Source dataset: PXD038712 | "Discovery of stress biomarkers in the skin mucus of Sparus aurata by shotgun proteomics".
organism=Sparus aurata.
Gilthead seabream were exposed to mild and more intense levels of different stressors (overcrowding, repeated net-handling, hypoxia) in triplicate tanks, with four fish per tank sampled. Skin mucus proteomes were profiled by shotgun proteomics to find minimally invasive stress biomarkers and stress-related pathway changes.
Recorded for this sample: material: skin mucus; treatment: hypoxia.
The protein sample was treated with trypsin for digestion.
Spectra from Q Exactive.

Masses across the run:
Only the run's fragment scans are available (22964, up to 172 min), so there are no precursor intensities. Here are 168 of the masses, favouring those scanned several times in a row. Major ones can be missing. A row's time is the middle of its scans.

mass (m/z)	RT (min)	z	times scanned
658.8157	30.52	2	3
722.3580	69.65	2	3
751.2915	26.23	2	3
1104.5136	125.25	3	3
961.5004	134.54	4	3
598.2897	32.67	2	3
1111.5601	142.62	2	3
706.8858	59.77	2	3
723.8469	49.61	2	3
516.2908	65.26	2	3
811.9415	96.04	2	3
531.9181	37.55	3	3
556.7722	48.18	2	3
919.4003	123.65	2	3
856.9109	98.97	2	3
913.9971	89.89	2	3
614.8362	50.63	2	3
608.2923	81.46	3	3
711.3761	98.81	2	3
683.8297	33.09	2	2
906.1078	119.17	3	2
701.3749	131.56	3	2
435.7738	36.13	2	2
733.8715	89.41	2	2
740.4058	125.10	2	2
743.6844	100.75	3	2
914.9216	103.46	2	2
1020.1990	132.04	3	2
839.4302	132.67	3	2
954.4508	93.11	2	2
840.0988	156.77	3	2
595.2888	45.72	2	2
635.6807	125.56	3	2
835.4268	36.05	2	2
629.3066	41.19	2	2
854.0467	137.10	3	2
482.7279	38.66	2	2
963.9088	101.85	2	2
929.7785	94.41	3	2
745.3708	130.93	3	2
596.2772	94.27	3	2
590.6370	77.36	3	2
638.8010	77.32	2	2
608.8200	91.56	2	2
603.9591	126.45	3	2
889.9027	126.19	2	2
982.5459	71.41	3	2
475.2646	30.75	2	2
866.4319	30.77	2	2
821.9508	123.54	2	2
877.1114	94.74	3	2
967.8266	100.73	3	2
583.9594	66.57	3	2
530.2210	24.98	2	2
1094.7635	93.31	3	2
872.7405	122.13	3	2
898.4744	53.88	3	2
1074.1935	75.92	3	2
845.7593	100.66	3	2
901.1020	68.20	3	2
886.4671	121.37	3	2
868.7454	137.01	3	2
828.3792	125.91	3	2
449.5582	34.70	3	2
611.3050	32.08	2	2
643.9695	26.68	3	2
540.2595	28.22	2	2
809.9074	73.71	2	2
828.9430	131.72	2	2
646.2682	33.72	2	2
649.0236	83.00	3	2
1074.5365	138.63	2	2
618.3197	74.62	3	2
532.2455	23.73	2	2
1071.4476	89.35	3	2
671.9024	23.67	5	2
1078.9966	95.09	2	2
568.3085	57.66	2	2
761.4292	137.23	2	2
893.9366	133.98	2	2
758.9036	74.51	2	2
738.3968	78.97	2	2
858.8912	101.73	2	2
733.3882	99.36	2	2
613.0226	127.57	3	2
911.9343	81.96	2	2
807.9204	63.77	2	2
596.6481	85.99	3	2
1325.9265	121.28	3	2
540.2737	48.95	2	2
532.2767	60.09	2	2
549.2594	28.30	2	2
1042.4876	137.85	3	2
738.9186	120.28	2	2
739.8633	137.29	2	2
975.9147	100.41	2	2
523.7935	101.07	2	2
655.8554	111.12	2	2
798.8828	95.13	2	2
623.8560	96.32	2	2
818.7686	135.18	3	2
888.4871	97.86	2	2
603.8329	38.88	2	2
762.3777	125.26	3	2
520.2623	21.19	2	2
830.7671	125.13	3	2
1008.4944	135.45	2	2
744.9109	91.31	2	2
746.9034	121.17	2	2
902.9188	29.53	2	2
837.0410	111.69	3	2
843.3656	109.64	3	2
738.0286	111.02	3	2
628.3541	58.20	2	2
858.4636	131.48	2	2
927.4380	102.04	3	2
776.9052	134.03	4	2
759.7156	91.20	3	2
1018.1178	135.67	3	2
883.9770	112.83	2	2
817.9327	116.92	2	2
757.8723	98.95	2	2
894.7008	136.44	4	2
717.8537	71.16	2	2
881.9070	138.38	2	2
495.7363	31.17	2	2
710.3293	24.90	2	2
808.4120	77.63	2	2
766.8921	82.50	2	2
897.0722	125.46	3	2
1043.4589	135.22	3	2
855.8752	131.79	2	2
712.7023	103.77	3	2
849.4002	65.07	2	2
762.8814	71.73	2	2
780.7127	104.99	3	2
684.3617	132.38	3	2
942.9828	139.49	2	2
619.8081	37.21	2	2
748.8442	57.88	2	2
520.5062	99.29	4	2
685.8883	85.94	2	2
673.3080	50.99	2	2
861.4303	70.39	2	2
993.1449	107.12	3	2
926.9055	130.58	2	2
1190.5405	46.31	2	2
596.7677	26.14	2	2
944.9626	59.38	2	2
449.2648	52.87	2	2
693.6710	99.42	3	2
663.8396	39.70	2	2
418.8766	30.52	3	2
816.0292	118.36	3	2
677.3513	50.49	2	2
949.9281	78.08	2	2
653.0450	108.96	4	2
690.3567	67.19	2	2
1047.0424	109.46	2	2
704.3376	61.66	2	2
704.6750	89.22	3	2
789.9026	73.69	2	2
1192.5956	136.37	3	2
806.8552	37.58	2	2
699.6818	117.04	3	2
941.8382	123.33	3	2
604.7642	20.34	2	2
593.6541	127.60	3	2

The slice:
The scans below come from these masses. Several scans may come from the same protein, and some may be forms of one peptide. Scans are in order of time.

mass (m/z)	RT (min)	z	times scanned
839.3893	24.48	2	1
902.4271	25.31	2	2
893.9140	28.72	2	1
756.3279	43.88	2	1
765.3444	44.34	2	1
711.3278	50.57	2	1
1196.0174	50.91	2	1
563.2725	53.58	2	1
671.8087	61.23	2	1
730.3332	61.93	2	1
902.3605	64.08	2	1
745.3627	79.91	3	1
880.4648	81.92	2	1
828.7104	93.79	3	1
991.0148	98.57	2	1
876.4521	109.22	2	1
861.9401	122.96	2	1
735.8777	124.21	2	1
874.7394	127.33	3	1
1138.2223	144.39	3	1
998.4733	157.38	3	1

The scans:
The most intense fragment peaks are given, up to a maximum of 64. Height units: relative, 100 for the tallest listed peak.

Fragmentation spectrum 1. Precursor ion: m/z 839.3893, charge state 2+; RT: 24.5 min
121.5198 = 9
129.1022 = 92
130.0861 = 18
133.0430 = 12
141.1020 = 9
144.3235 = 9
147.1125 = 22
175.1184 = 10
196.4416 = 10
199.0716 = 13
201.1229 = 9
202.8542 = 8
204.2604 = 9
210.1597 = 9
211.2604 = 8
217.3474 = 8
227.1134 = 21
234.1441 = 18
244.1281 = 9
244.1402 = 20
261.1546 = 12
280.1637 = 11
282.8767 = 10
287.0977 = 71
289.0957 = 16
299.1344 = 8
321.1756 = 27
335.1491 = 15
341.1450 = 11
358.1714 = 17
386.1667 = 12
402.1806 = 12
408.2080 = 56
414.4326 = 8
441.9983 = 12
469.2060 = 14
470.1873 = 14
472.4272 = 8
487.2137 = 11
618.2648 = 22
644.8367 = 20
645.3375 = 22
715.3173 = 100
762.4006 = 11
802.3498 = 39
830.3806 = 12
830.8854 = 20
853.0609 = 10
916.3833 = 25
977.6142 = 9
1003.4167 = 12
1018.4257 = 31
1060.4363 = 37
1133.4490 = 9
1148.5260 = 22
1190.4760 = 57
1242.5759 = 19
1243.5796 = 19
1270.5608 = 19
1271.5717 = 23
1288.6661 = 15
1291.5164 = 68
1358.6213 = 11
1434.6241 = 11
Ion assignments: 147.11 -> y1; 234.14 -> y2; 321.18 -> y3; 408.21 -> y4; 762.40 -> y8; 1434.62 -> y14; 244.14 -> b2; 916.38 -> b8; 1003.42 -> b9; 1060.44 -> b10; 1270.56 -> b12; 129.10 -> y1-H2O; 130.09 -> y1-NH3; 227.11 -> b2-NH3; 1242.58 -> a12; 830.38 -> p-H2O^2+; 830.89 -> p-NH3^2+; 1243.58 -> a12 M+1; 1271.57 -> b12 M+1
Top candidate: SRPAEEMDSGPISSSK, near certain
From: Caspase-3 (CASP3, A0A671VEE6)
Likely interfering peptide: DGNVTGDSESPGPEC[Carbamidomethyl]R (2+), giving 175.12 -> y1; 287.10 -> b3; 335.15 -> y2; 386.17 -> b4; 487.21 -> b5; 618.26 -> y5; 715.32 -> y6; 802.35 -> y7; 1018.43 -> y9; 1133.45 -> y10; 1190.48 -> y11; 1291.52 -> y12

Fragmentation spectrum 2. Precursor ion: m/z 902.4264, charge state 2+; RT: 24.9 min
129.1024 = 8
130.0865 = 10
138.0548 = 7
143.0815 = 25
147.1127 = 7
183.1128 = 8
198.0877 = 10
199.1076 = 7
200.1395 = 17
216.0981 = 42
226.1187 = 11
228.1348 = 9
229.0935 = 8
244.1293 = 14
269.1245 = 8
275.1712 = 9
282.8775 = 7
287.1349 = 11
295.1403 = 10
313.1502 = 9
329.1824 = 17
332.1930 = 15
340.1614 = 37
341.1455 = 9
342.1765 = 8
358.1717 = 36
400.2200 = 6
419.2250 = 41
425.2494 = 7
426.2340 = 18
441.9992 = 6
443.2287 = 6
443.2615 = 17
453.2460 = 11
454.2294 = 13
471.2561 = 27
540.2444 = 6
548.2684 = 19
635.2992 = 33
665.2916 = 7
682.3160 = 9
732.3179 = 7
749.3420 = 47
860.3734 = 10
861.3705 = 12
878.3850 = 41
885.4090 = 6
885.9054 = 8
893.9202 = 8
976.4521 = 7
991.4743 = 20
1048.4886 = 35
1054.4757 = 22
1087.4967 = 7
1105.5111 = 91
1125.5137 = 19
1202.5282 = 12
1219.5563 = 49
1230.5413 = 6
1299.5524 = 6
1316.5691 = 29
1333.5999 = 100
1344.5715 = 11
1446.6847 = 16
Ion assignments: 147.11 -> y1; 275.17 -> y3; 332.19 -> y4; 419.23 -> y5; 548.27 -> y6; 635.30 -> y7; 749.34 -> y8; 878.39 -> y9; 991.47 -> y10; 1048.49 -> y11; 1105.51 -> y12; 1219.56 -> y13; 1333.60 -> y14; 1446.68 -> y15; 143.08 -> b2; 244.13 -> b3; 358.17 -> b4; 471.26 -> b5; 129.10 -> y1-H2O; 130.09 -> y1-NH3; 200.14 -> y2-H2O; 732.32 -> y8-NH3; 860.37 -> y9-H2O; 1087.50 -> y12-H2O; 1202.53 -> y13-NH3; 1316.57 -> y14-NH3; 226.12 -> b3-H2O; 340.16 -> b4-H2O; 341.15 -> b4-NH3; 453.25 -> b5-H2O; 454.23 -> b5-NH3; 682.32 -> b7-NH3; 443.26 -> a5; 893.92 -> p-NH3^2+; 198.09 -> TN-H2O internal; 216.10 -> TN internal; 228.13 -> NI internal; 229.09 -> NN internal; 269.12 -> ATN-H2O internal; 287.13 -> ATN internal; 329.18 -> TNI internal; 342.18 -> NIN internal; 400.22 -> ATNI internal
Top candidate: AATNINNGGLENSESGGAK, near certain
From: Amine oxidase (LOC115589981, A0A671U7Z9)

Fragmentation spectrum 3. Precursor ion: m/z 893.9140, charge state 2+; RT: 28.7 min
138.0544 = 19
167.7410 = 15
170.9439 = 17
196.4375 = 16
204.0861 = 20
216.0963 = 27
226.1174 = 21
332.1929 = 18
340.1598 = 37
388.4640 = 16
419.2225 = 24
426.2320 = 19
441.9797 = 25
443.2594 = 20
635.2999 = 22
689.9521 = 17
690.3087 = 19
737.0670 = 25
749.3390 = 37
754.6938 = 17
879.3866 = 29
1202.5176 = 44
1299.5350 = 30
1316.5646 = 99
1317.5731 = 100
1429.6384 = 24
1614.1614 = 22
Ion assignments: 332.19 -> y4; 419.22 -> y5; 635.30 -> y7; 749.34 -> y8; 1202.52 -> y13; 1316.56 -> y14; 1429.64 -> y15; 1299.54 -> y14-NH3; 226.12 -> b3-H2O; 340.16 -> b4-H2O; 216.10 -> TN internal; 1317.57 -> y14 M+1
Top candidate: AATNINN[Ammonia-loss]GGLENSESGGAK, long shot
From: Amine oxidase (LOC115589981, A0A671U7Z9), if the peptide is right

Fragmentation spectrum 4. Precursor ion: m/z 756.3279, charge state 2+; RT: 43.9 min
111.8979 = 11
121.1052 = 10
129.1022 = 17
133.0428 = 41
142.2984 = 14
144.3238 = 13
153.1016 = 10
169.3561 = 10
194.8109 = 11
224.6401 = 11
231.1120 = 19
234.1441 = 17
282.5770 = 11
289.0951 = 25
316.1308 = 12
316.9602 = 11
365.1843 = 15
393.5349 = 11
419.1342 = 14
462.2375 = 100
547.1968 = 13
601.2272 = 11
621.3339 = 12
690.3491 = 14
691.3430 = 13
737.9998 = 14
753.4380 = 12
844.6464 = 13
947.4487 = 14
Ion assignments: 234.14 -> y2; 365.18 -> y3; 462.24 -> y4; 690.35 -> y6; 947.45 -> y8; 129.10 -> y1-H2O; 419.13 -> b3-H2O; 547.20 -> b4-H2O; 316.13 -> PMS internal; 133.04 -> imm C(cam)
Top candidate: EFC[Carbamidomethyl]QQEVEPMSK, very likely
From: Ubiquitin thioesterase (OTUB1, A0A671U744)

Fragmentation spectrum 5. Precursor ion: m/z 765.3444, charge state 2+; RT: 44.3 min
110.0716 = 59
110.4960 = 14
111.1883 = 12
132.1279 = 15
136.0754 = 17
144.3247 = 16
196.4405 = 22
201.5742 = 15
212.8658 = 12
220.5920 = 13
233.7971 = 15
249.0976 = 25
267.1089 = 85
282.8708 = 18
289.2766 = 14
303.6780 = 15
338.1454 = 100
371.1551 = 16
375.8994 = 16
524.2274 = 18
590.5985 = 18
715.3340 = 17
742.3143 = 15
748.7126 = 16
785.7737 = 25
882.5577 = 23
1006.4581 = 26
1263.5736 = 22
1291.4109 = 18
Ion assignments: 715.33 -> y7; 1006.46 -> y10; 1263.57 -> y12; 267.11 -> b2; 338.15 -> b3; 524.23 -> b4; 249.10 -> b2-H2O; 110.07 -> imm H; 136.08 -> imm Y
Top candidate: [Acetyl]-SHAWGYAANNGPDK, very likely
From: Carbonic anhydrase (LOC115570135, A0A671WE83)

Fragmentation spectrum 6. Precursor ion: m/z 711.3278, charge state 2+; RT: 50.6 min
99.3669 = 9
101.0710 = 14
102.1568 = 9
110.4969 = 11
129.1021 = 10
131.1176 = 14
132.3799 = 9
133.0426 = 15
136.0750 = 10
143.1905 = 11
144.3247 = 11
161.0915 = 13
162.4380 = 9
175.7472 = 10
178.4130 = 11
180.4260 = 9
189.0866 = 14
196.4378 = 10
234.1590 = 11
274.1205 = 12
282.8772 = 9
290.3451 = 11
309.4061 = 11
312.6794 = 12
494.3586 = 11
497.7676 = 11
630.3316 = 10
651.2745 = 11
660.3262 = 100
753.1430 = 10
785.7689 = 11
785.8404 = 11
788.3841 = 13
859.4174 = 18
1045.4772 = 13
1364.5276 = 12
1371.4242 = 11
Ion assignments: 660.33 -> y5; 788.38 -> y6; 859.42 -> y7; 1045.48 -> y9; 189.09 -> b2; 161.09 -> a2; 101.07 -> imm Q
Top candidate: TSSTADAQPAWMR, very likely
From: Cytoplasmic dynein 1 heavy chain 1 (DYNC1H1, A0A671V6I0)

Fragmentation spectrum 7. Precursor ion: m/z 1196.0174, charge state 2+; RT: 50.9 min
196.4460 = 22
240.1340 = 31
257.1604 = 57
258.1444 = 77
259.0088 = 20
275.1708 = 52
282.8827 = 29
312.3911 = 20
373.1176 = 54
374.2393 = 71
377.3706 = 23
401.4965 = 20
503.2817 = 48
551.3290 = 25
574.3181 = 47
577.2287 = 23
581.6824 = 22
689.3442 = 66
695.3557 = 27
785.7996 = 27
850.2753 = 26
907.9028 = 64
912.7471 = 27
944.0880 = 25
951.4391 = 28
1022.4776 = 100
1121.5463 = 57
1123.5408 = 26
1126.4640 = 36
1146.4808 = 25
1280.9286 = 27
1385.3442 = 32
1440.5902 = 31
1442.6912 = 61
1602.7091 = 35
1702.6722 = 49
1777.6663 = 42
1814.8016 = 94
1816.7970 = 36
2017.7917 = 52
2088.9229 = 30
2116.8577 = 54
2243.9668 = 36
Ion assignments: 275.17 -> y2; 374.24 -> y3; 503.28 -> y4; 574.32 -> y5; 689.34 -> y6; 951.44 -> y8; 1022.48 -> y9; 1121.55 -> y10; 1442.69 -> y13; 1602.71 -> y14; 1814.80 -> y16; 907.90 -> y16^2+; 1146.48 -> y20^2+; 577.23 -> b5; 1440.59 -> b13; 1702.67 -> b15; 2017.79 -> b18; 2116.86 -> b19; 257.16 -> y2-H2O; 258.14 -> y2-NH3; 373.12 -> C[Carbamidomethyl]PD internal
Top candidate: VSETC[Carbamidomethyl]PDC[Carbamidomethyl]PSHVAFDN[Deamidated]AEVQK, near certain
From: Fetuin B (LOC115591718, A0A671VS13)

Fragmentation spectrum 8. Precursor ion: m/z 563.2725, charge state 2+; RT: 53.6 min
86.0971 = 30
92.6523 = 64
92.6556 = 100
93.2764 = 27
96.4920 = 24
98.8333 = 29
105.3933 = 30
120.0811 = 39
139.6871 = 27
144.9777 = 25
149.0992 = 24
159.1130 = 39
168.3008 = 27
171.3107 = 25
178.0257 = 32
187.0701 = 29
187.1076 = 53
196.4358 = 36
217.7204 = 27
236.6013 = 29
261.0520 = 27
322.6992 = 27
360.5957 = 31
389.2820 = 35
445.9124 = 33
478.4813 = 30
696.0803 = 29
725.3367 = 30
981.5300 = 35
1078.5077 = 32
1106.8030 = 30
Ion assignments: 725.34 -> y6; 187.11 -> b2; 159.11 -> a2
Top candidate: SVDVAGYVC[Carbamidomethyl]R, toss-up
From: mitogen-activated protein kinase kinase (MAP2K4, A0A671X306), if the peptide is right

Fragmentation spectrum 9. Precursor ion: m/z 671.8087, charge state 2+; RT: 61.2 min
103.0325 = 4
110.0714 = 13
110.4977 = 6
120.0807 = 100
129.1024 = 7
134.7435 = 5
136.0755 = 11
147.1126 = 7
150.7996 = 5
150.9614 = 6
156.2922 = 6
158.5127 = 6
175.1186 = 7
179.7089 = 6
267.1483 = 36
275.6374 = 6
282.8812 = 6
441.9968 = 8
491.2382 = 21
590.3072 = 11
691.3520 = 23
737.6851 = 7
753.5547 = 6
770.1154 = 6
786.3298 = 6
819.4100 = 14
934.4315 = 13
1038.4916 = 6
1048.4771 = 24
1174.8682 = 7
Ion assignments: 175.12 -> y1; 491.24 -> y4; 590.31 -> y5; 691.35 -> y6; 819.41 -> y7; 934.43 -> y8; 1048.48 -> y9; 267.15 -> a2; 120.08 -> imm F
Top candidate: FFNDQTVGQMR, very likely
From: Caspase-3 (CASP3, A0A671VEE6)

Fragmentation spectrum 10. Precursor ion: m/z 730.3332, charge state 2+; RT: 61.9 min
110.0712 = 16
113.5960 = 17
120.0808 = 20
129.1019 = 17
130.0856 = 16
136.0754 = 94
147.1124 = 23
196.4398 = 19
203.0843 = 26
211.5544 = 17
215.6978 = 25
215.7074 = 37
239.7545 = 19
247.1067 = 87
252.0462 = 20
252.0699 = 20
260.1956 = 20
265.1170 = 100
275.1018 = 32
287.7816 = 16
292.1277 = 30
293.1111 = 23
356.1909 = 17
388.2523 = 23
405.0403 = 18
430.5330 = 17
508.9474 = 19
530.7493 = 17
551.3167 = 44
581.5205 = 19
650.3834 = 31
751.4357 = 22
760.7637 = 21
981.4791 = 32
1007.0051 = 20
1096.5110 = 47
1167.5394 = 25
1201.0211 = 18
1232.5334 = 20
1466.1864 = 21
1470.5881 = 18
Ion assignments: 147.11 -> y1; 260.20 -> y2; 388.25 -> y3; 551.32 -> y4; 650.38 -> y5; 751.44 -> y6; 981.48 -> y8; 1096.51 -> y9; 1167.54 -> y10; 293.11 -> b2; 129.10 -> y1-H2O; 130.09 -> y1-NH3; 275.10 -> b2-H2O; 265.12 -> a2; 292.13 -> YQ internal; 136.08 -> imm Y
Top candidate: EYADDDTVYQLK, near certain
From: Ubiquitin thioesterase (OTUB1, A0A671U744)

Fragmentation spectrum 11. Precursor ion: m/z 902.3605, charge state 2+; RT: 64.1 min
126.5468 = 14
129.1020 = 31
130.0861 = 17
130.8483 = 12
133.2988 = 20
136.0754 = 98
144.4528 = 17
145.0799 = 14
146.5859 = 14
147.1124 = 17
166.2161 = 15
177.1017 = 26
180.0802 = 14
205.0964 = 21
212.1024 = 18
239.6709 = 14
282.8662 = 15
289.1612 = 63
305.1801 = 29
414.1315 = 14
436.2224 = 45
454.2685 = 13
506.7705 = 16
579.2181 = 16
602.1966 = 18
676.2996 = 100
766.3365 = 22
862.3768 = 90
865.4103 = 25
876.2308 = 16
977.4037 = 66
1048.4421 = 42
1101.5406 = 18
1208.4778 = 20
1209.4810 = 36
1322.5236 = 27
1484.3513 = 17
Ion assignments: 289.16 -> y2; 676.30 -> y6; 862.38 -> y7; 977.40 -> y8; 1048.44 -> y9; 1208.48 -> y10; 1322.52 -> y11; 205.10 -> b2; 579.22 -> b5-NH3; 177.10 -> a2; 136.08 -> imm Y
Top candidate: GFYNNC[Carbamidomethyl]ADWGSQDNR, near certain
From: Uncharacterized LOC115578787 (LOC115578787, A0A671VS94)
Likely interfering peptide: GGVASGFQHVVTNDMSAK (2+), giving 147.11 -> y1; 305.18 -> y3; 436.22 -> y4; 766.34 -> y7; 865.41 -> y8; 1101.54 -> y10

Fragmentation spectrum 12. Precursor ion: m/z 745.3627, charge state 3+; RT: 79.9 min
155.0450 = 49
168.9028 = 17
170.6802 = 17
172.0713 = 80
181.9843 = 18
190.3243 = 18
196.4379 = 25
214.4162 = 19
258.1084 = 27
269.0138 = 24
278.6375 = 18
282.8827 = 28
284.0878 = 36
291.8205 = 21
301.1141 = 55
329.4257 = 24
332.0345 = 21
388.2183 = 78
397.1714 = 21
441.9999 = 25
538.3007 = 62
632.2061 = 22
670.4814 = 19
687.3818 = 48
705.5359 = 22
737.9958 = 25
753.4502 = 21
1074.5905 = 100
Ion assignments: 388.22 -> y4; 1074.59 -> y10; 172.07 -> b2; 301.11 -> b3; 155.05 -> b2-NH3; 284.09 -> b3-NH3; 397.17 -> b4-NH3; 258.11 -> EQ internal; 687.38 -> PPEHIL internal
Top candidate: GNELEQIDC[Carbamidomethyl]TPPEHILPGSK, toss-up
From: Clustered mitochondria protein homolog (CLUH, A0A671XM97), if the peptide is right

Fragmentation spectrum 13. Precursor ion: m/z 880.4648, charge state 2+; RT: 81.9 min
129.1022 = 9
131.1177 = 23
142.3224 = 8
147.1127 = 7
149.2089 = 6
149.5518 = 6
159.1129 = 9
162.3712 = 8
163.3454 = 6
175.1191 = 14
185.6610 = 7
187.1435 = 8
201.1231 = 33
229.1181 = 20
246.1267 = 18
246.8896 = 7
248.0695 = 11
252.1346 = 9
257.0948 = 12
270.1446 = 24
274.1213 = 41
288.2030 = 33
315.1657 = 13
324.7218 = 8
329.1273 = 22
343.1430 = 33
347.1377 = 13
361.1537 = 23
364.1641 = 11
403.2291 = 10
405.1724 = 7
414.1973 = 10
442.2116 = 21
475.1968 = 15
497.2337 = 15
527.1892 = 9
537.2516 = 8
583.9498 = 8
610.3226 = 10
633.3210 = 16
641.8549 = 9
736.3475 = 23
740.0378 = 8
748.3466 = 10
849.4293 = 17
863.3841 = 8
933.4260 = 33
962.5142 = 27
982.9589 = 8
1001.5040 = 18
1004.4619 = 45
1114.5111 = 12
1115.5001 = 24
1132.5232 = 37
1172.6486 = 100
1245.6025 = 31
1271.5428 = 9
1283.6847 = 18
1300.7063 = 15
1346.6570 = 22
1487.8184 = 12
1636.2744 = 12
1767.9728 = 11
Ion assignments: 147.11 -> y1; 537.25 -> y5; 736.35 -> y7; 849.43 -> y8; 962.51 -> y9; 1172.65 -> y11; 1300.71 -> y12; 274.12 -> b2; 361.15 -> b3; 129.10 -> y1-H2O; 1283.68 -> y12-NH3; 641.85 -> y12-H2O^2+; 343.14 -> b3-H2O; 442.21 -> b4-H2O; 246.13 -> a2; 315.17 -> SVQ internal; 329.13 -> C[Carbamidomethyl]SV-H2O internal; 347.14 -> C[Carbamidomethyl]SV internal; 475.20 -> C[Carbamidomethyl]SVQ internal
Top candidate: IC[Carbamidomethyl]SVQPILLAQSESSK, near certain
From: Uncharacterized LOC115578787 (LOC115578787, A0A671VS94)
Likely interfering peptide: DLGQTIQAANDTEDLR (2+), giving 175.12 -> y1; 229.12 -> b2; 288.20 -> y2; 403.23 -> y3; 414.20 -> b4; 633.32 -> y5; 748.35 -> y6; 933.43 -> y8; 1004.46 -> y9; 1132.52 -> y10; 1245.60 -> y11; 1346.66 -> y12

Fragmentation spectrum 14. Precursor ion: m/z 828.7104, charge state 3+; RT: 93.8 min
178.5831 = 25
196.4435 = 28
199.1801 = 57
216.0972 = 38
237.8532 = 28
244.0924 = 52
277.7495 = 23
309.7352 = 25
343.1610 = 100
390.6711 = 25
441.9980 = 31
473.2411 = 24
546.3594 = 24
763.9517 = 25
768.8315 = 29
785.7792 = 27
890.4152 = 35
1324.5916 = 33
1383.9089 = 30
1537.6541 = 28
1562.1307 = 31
Ion assignments: 1324.59 -> y10; 768.83 -> y12^2+; 244.09 -> b2; 343.16 -> b3; 216.10 -> a2
Top candidate: NEVILYSEPDFQGEC[Carbamidomethyl]HYIDR, toss-up
From: Uncharacterized LOC115578787 (LOC115578787, A0A671VS94), if the peptide is right

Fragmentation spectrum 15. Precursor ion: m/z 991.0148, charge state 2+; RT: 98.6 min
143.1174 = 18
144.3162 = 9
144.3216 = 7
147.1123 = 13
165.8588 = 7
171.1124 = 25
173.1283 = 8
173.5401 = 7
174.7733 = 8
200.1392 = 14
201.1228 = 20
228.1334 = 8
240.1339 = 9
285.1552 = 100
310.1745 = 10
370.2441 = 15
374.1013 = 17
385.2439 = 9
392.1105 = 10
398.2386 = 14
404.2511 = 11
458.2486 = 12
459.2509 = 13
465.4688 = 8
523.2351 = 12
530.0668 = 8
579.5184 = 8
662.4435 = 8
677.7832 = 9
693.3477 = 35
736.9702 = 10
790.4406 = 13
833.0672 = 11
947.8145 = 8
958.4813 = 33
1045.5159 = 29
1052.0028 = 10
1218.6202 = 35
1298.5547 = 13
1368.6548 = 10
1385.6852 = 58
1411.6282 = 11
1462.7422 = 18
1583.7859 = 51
Ion assignments: 147.11 -> y1; 404.25 -> y4; 958.48 -> y9; 1045.52 -> y10; 1385.69 -> y14; 693.35 -> y14^2+; 1583.79 -> y16; 171.11 -> b2; 285.16 -> b3; 398.24 -> b4; 1462.74 -> b15; 1368.65 -> y14-NH3; 143.12 -> a2; 370.24 -> a4; 200.14 -> IN-CO internal; 228.13 -> IN internal
Top candidate: GINLPTPSGVSPNDLDASVK, very likely
From: Coiled-coil and C2 domain-containing protein 1B (CC2D1A, A0A671TIV2)

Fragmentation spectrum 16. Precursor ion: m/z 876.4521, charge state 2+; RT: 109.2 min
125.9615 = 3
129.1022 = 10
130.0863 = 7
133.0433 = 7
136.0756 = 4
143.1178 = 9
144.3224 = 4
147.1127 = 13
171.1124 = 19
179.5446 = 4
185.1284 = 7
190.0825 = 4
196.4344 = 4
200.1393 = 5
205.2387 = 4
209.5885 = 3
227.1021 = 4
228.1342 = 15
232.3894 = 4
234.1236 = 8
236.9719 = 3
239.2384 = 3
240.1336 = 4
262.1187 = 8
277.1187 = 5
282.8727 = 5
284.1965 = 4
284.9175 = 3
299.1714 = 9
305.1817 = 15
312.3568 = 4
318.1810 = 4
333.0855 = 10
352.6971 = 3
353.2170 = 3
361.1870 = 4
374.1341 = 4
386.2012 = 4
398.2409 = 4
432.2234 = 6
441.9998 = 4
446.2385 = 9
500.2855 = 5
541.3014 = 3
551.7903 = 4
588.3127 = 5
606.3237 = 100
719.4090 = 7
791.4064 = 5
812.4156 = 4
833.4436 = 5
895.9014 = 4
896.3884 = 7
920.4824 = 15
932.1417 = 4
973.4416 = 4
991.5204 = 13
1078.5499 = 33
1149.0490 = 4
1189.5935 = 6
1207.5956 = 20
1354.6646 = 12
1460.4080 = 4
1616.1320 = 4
Ion assignments: 147.11 -> y1; 305.18 -> y3; 606.32 -> y6; 719.41 -> y7; 833.44 -> y8; 920.48 -> y9; 991.52 -> y10; 1078.55 -> y11; 1207.60 -> y12; 1354.66 -> y13; 171.11 -> b2; 284.20 -> b3; 398.24 -> b4; 129.10 -> y1-H2O; 130.09 -> y1-NH3; 200.14 -> y2-H2O; 588.31 -> y6-H2O; 1189.59 -> y12-H2O; 143.12 -> a2; 185.13 -> AL internal; 228.13 -> LN internal; 234.12 -> NF-CO internal; 262.12 -> NF internal; 277.12 -> FE internal; 299.17 -> ALN internal; 386.20 -> ASNL internal; 446.24 -> ALNF internal
Top candidate: VALNFESASNLPGFSAK, near certain
From: Caspase-3 (CASP3, A0A671VEE6)

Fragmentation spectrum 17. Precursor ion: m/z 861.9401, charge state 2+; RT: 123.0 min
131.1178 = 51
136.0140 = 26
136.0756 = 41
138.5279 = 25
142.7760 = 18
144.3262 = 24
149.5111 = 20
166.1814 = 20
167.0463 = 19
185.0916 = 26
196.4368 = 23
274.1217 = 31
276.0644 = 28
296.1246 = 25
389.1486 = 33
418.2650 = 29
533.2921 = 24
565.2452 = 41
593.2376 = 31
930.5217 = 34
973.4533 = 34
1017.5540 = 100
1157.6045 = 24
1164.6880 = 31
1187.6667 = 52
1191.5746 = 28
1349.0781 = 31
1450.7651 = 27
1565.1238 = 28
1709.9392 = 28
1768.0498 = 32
Ion assignments: 418.27 -> y4; 533.29 -> y5; 930.52 -> y9; 1017.55 -> y10; 1187.67 -> y12; 274.12 -> b2; 389.15 -> b3; 593.24 -> b5; 565.25 -> a5
Top candidate: LC[Carbamidomethyl]DFGISGQLVDSIAK, near certain
From: mitogen-activated protein kinase kinase (MAP2K4, A0A671X306)

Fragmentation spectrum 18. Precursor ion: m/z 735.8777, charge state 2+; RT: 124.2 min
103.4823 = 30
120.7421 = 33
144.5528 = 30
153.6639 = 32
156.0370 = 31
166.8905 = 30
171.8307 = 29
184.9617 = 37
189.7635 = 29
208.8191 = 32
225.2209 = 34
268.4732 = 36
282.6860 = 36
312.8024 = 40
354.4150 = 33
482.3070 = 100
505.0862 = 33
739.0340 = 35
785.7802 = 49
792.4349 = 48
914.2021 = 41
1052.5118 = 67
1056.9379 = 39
Ion assignments: 482.31 -> y4; 792.43 -> y6; 1052.51 -> y8
Top candidate: AALYMEFYPPLR, very likely
From: Amine oxidase (LOC115589981, A0A671U7Z9)

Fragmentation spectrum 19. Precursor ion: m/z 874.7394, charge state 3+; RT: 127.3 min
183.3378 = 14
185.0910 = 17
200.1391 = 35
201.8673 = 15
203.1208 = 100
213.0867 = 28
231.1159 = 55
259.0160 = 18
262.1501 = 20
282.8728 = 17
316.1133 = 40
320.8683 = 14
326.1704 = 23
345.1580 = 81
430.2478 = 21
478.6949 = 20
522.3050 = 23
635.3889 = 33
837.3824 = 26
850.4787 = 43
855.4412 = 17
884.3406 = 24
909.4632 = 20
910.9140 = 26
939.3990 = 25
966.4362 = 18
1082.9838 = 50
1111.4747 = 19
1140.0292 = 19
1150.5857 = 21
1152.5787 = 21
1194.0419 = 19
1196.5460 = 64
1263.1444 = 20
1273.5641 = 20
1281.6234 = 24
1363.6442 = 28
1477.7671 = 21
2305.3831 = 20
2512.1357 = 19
Ion assignments: 262.15 -> y2; 522.31 -> y4; 635.39 -> y5; 850.48 -> y7; 1150.59 -> y10; 1281.62 -> y11; 837.38 -> y15^2+; 910.91 -> y16^2+; 1082.98 -> y19^2+; 1196.55 -> y21^2+; 231.12 -> b2; 345.16 -> b3; 966.44 -> y17-NH3^2+; 203.12 -> a2
Top candidate: MVNISEQFGPTDMGNESQIFISR with a sodium ion in place of a proton (+21.982 Da) (unlocalised), very likely
From: Rab GDP dissociation inhibitor (GDI2, A0A671WSN2)

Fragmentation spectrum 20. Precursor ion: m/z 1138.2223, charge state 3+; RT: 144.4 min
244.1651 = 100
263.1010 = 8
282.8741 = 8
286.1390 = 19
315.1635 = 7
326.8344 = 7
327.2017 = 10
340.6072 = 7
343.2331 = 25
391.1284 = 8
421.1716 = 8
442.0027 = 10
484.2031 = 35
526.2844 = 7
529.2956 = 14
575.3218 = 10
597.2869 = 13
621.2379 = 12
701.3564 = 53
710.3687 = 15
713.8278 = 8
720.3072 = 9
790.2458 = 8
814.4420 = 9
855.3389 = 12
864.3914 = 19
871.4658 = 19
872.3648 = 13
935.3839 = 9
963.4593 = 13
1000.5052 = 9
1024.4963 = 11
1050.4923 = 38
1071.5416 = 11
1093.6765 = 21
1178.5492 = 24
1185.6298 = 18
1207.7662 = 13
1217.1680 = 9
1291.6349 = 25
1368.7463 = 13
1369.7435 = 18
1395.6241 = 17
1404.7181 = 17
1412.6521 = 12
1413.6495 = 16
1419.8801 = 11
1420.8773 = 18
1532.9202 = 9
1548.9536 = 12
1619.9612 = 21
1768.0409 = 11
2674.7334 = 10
Ion assignments: 244.17 -> y2; 343.23 -> y3; 575.32 -> y5; 864.39 -> y7; 963.46 -> y8; 1050.49 -> y9; 1178.55 -> y10; 1291.63 -> y11; 1404.72 -> y12; 286.14 -> b3; 872.36 -> b8; 1412.65 -> b13; 855.34 -> b8-NH3; 1395.62 -> b13-NH3; 315.16 -> QSV internal; 391.13 -> C[Carbamidomethyl]ET internal; 484.20 -> PEQE internal; 597.29 -> PEQEI internal; 710.37 -> PEQEIL internal; 1413.65 -> b13 M+1
Top candidate: GEVVDENEIAENLPEQEILIQSVC[Carbamidomethyl]ETMVPK, very likely
From: Cytoplasmic dynein 1 heavy chain 1 (DYNC1H1, A0A671V6I0)

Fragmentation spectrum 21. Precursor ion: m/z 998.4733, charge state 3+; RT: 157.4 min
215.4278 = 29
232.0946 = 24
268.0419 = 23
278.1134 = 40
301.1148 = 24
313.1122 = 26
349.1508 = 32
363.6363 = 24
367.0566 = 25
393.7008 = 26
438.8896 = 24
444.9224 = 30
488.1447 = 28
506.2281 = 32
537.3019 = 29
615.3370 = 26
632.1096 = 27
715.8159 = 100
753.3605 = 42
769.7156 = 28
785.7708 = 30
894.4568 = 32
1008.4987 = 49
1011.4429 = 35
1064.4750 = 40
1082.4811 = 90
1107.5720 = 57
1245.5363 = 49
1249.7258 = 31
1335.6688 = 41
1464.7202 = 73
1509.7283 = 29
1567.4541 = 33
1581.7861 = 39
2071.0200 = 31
Ion assignments: 537.30 -> y4; 894.46 -> y7; 1008.50 -> y8; 1107.57 -> y9; 1335.67 -> y11; 1464.72 -> y12; 753.36 -> b8; 1011.44 -> b10; 1082.48 -> b11; 1245.54 -> b12; 1064.48 -> b11-H2O; 278.11 -> YN internal; 349.15 -> AYN internal
Top candidate: MPDGPAALEEAYNAVEDIVNEVEQYVK, very likely
From: Cytoplasmic dynein 1 heavy chain 1 (DYNC1H1, A0A671V6I0)

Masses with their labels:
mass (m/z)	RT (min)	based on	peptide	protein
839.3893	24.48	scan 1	SRPAEEMDSGPISSSK	CASP3
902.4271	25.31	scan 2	AATNINNGGLENSESGGAK	Amine oxidase (A0A671U7Z9)
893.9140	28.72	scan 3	AATNINN[Ammonia-loss]GGLENSESGGAK (only a guess)	Amine oxidase (A0A671U7Z9), if the peptide is right
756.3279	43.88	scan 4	EFC[Carbamidomethyl]QQEVEPMSK	OTUB1
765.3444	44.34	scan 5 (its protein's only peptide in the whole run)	[Acetyl]-SHAWGYAANNGPDK	Carbonic anhydrase (A0A671WE83) (rests on one peptide)
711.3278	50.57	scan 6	TSSTADAQPAWMR	DYNC1H1
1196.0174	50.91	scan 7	VSETC[Carbamidomethyl]PDC[Carbamidomethyl]PSHVAFDN[Deamidated]AEVQK	Fetuin B (A0A671VS13)
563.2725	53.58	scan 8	SVDVAGYVC[Carbamidomethyl]R (only a guess)	MAP2K4, if the peptide is right
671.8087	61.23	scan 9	FFNDQTVGQMR	CASP3
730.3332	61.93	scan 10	EYADDDTVYQLK	OTUB1
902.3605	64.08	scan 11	GFYNNC[Carbamidomethyl]ADWGSQDNR	Uncharacterized LOC115578787 (A0A671VS94)
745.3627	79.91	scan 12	GNELEQIDC[Carbamidomethyl]TPPEHILPGSK (uncertain)	CLUH, if the peptide is right
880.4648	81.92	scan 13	IC[Carbamidomethyl]SVQPILLAQSESSK	Uncharacterized LOC115578787 (A0A671VS94)
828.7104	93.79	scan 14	NEVILYSEPDFQGEC[Carbamidomethyl]HYIDR (uncertain)	Uncharacterized LOC115578787 (A0A671VS94), if the peptide is right
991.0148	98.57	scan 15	GINLPTPSGVSPNDLDASVK	CC2D1A
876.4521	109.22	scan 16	VALNFESASNLPGFSAK	CASP3
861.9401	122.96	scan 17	LC[Carbamidomethyl]DFGISGQLVDSIAK	MAP2K4
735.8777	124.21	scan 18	AALYMEFYPPLR	Amine oxidase (A0A671U7Z9)
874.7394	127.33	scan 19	MVNISEQFGPTDMGNESQIFISR with a sodium ion in place of a proton (+21.982 Da); the site is not settled	GDI2
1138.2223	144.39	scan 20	GEVVDENEIAENLPEQEILIQSVC[Carbamidomethyl]ETMVPK	DYNC1H1
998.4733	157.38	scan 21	MPDGPAALEEAYNAVEDIVNEVEQYVK	DYNC1H1

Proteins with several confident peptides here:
- Scans 1, 9 and 16: 3 peptides of Caspase-3 (CASP3, A0A671VEE6). These scans cover residues 28-43, 102-112 and 256-272 of its 290 residues.
- Scans 2 and 18: 2 peptides of Amine oxidase (LOC115589981, A0A671U7Z9). These scans cover residues 341-352 and 519-537 of its 542 residues. Scan 3 may belong here too.
- Scans 4 and 10: 2 peptides of Ubiquitin thioesterase (OTUB1, A0A671U744). These scans cover residues 55-66 and 197-208 of its 266 residues.
- Scans 6, 20 and 21: 3 peptides of Cytoplasmic dynein 1 heavy chain 1 (DYNC1H1, A0A671V6I0). These scans cover residues 1024-1050, 2116-2145 and 4361-4373 of its 4640 residues.
- Scans 11 and 13: 2 peptides of Uncharacterized LOC115578787 (LOC115578787, A0A671VS94). These scans cover residues 2148-2178 of its 2486 residues. Scan 14 may belong here too.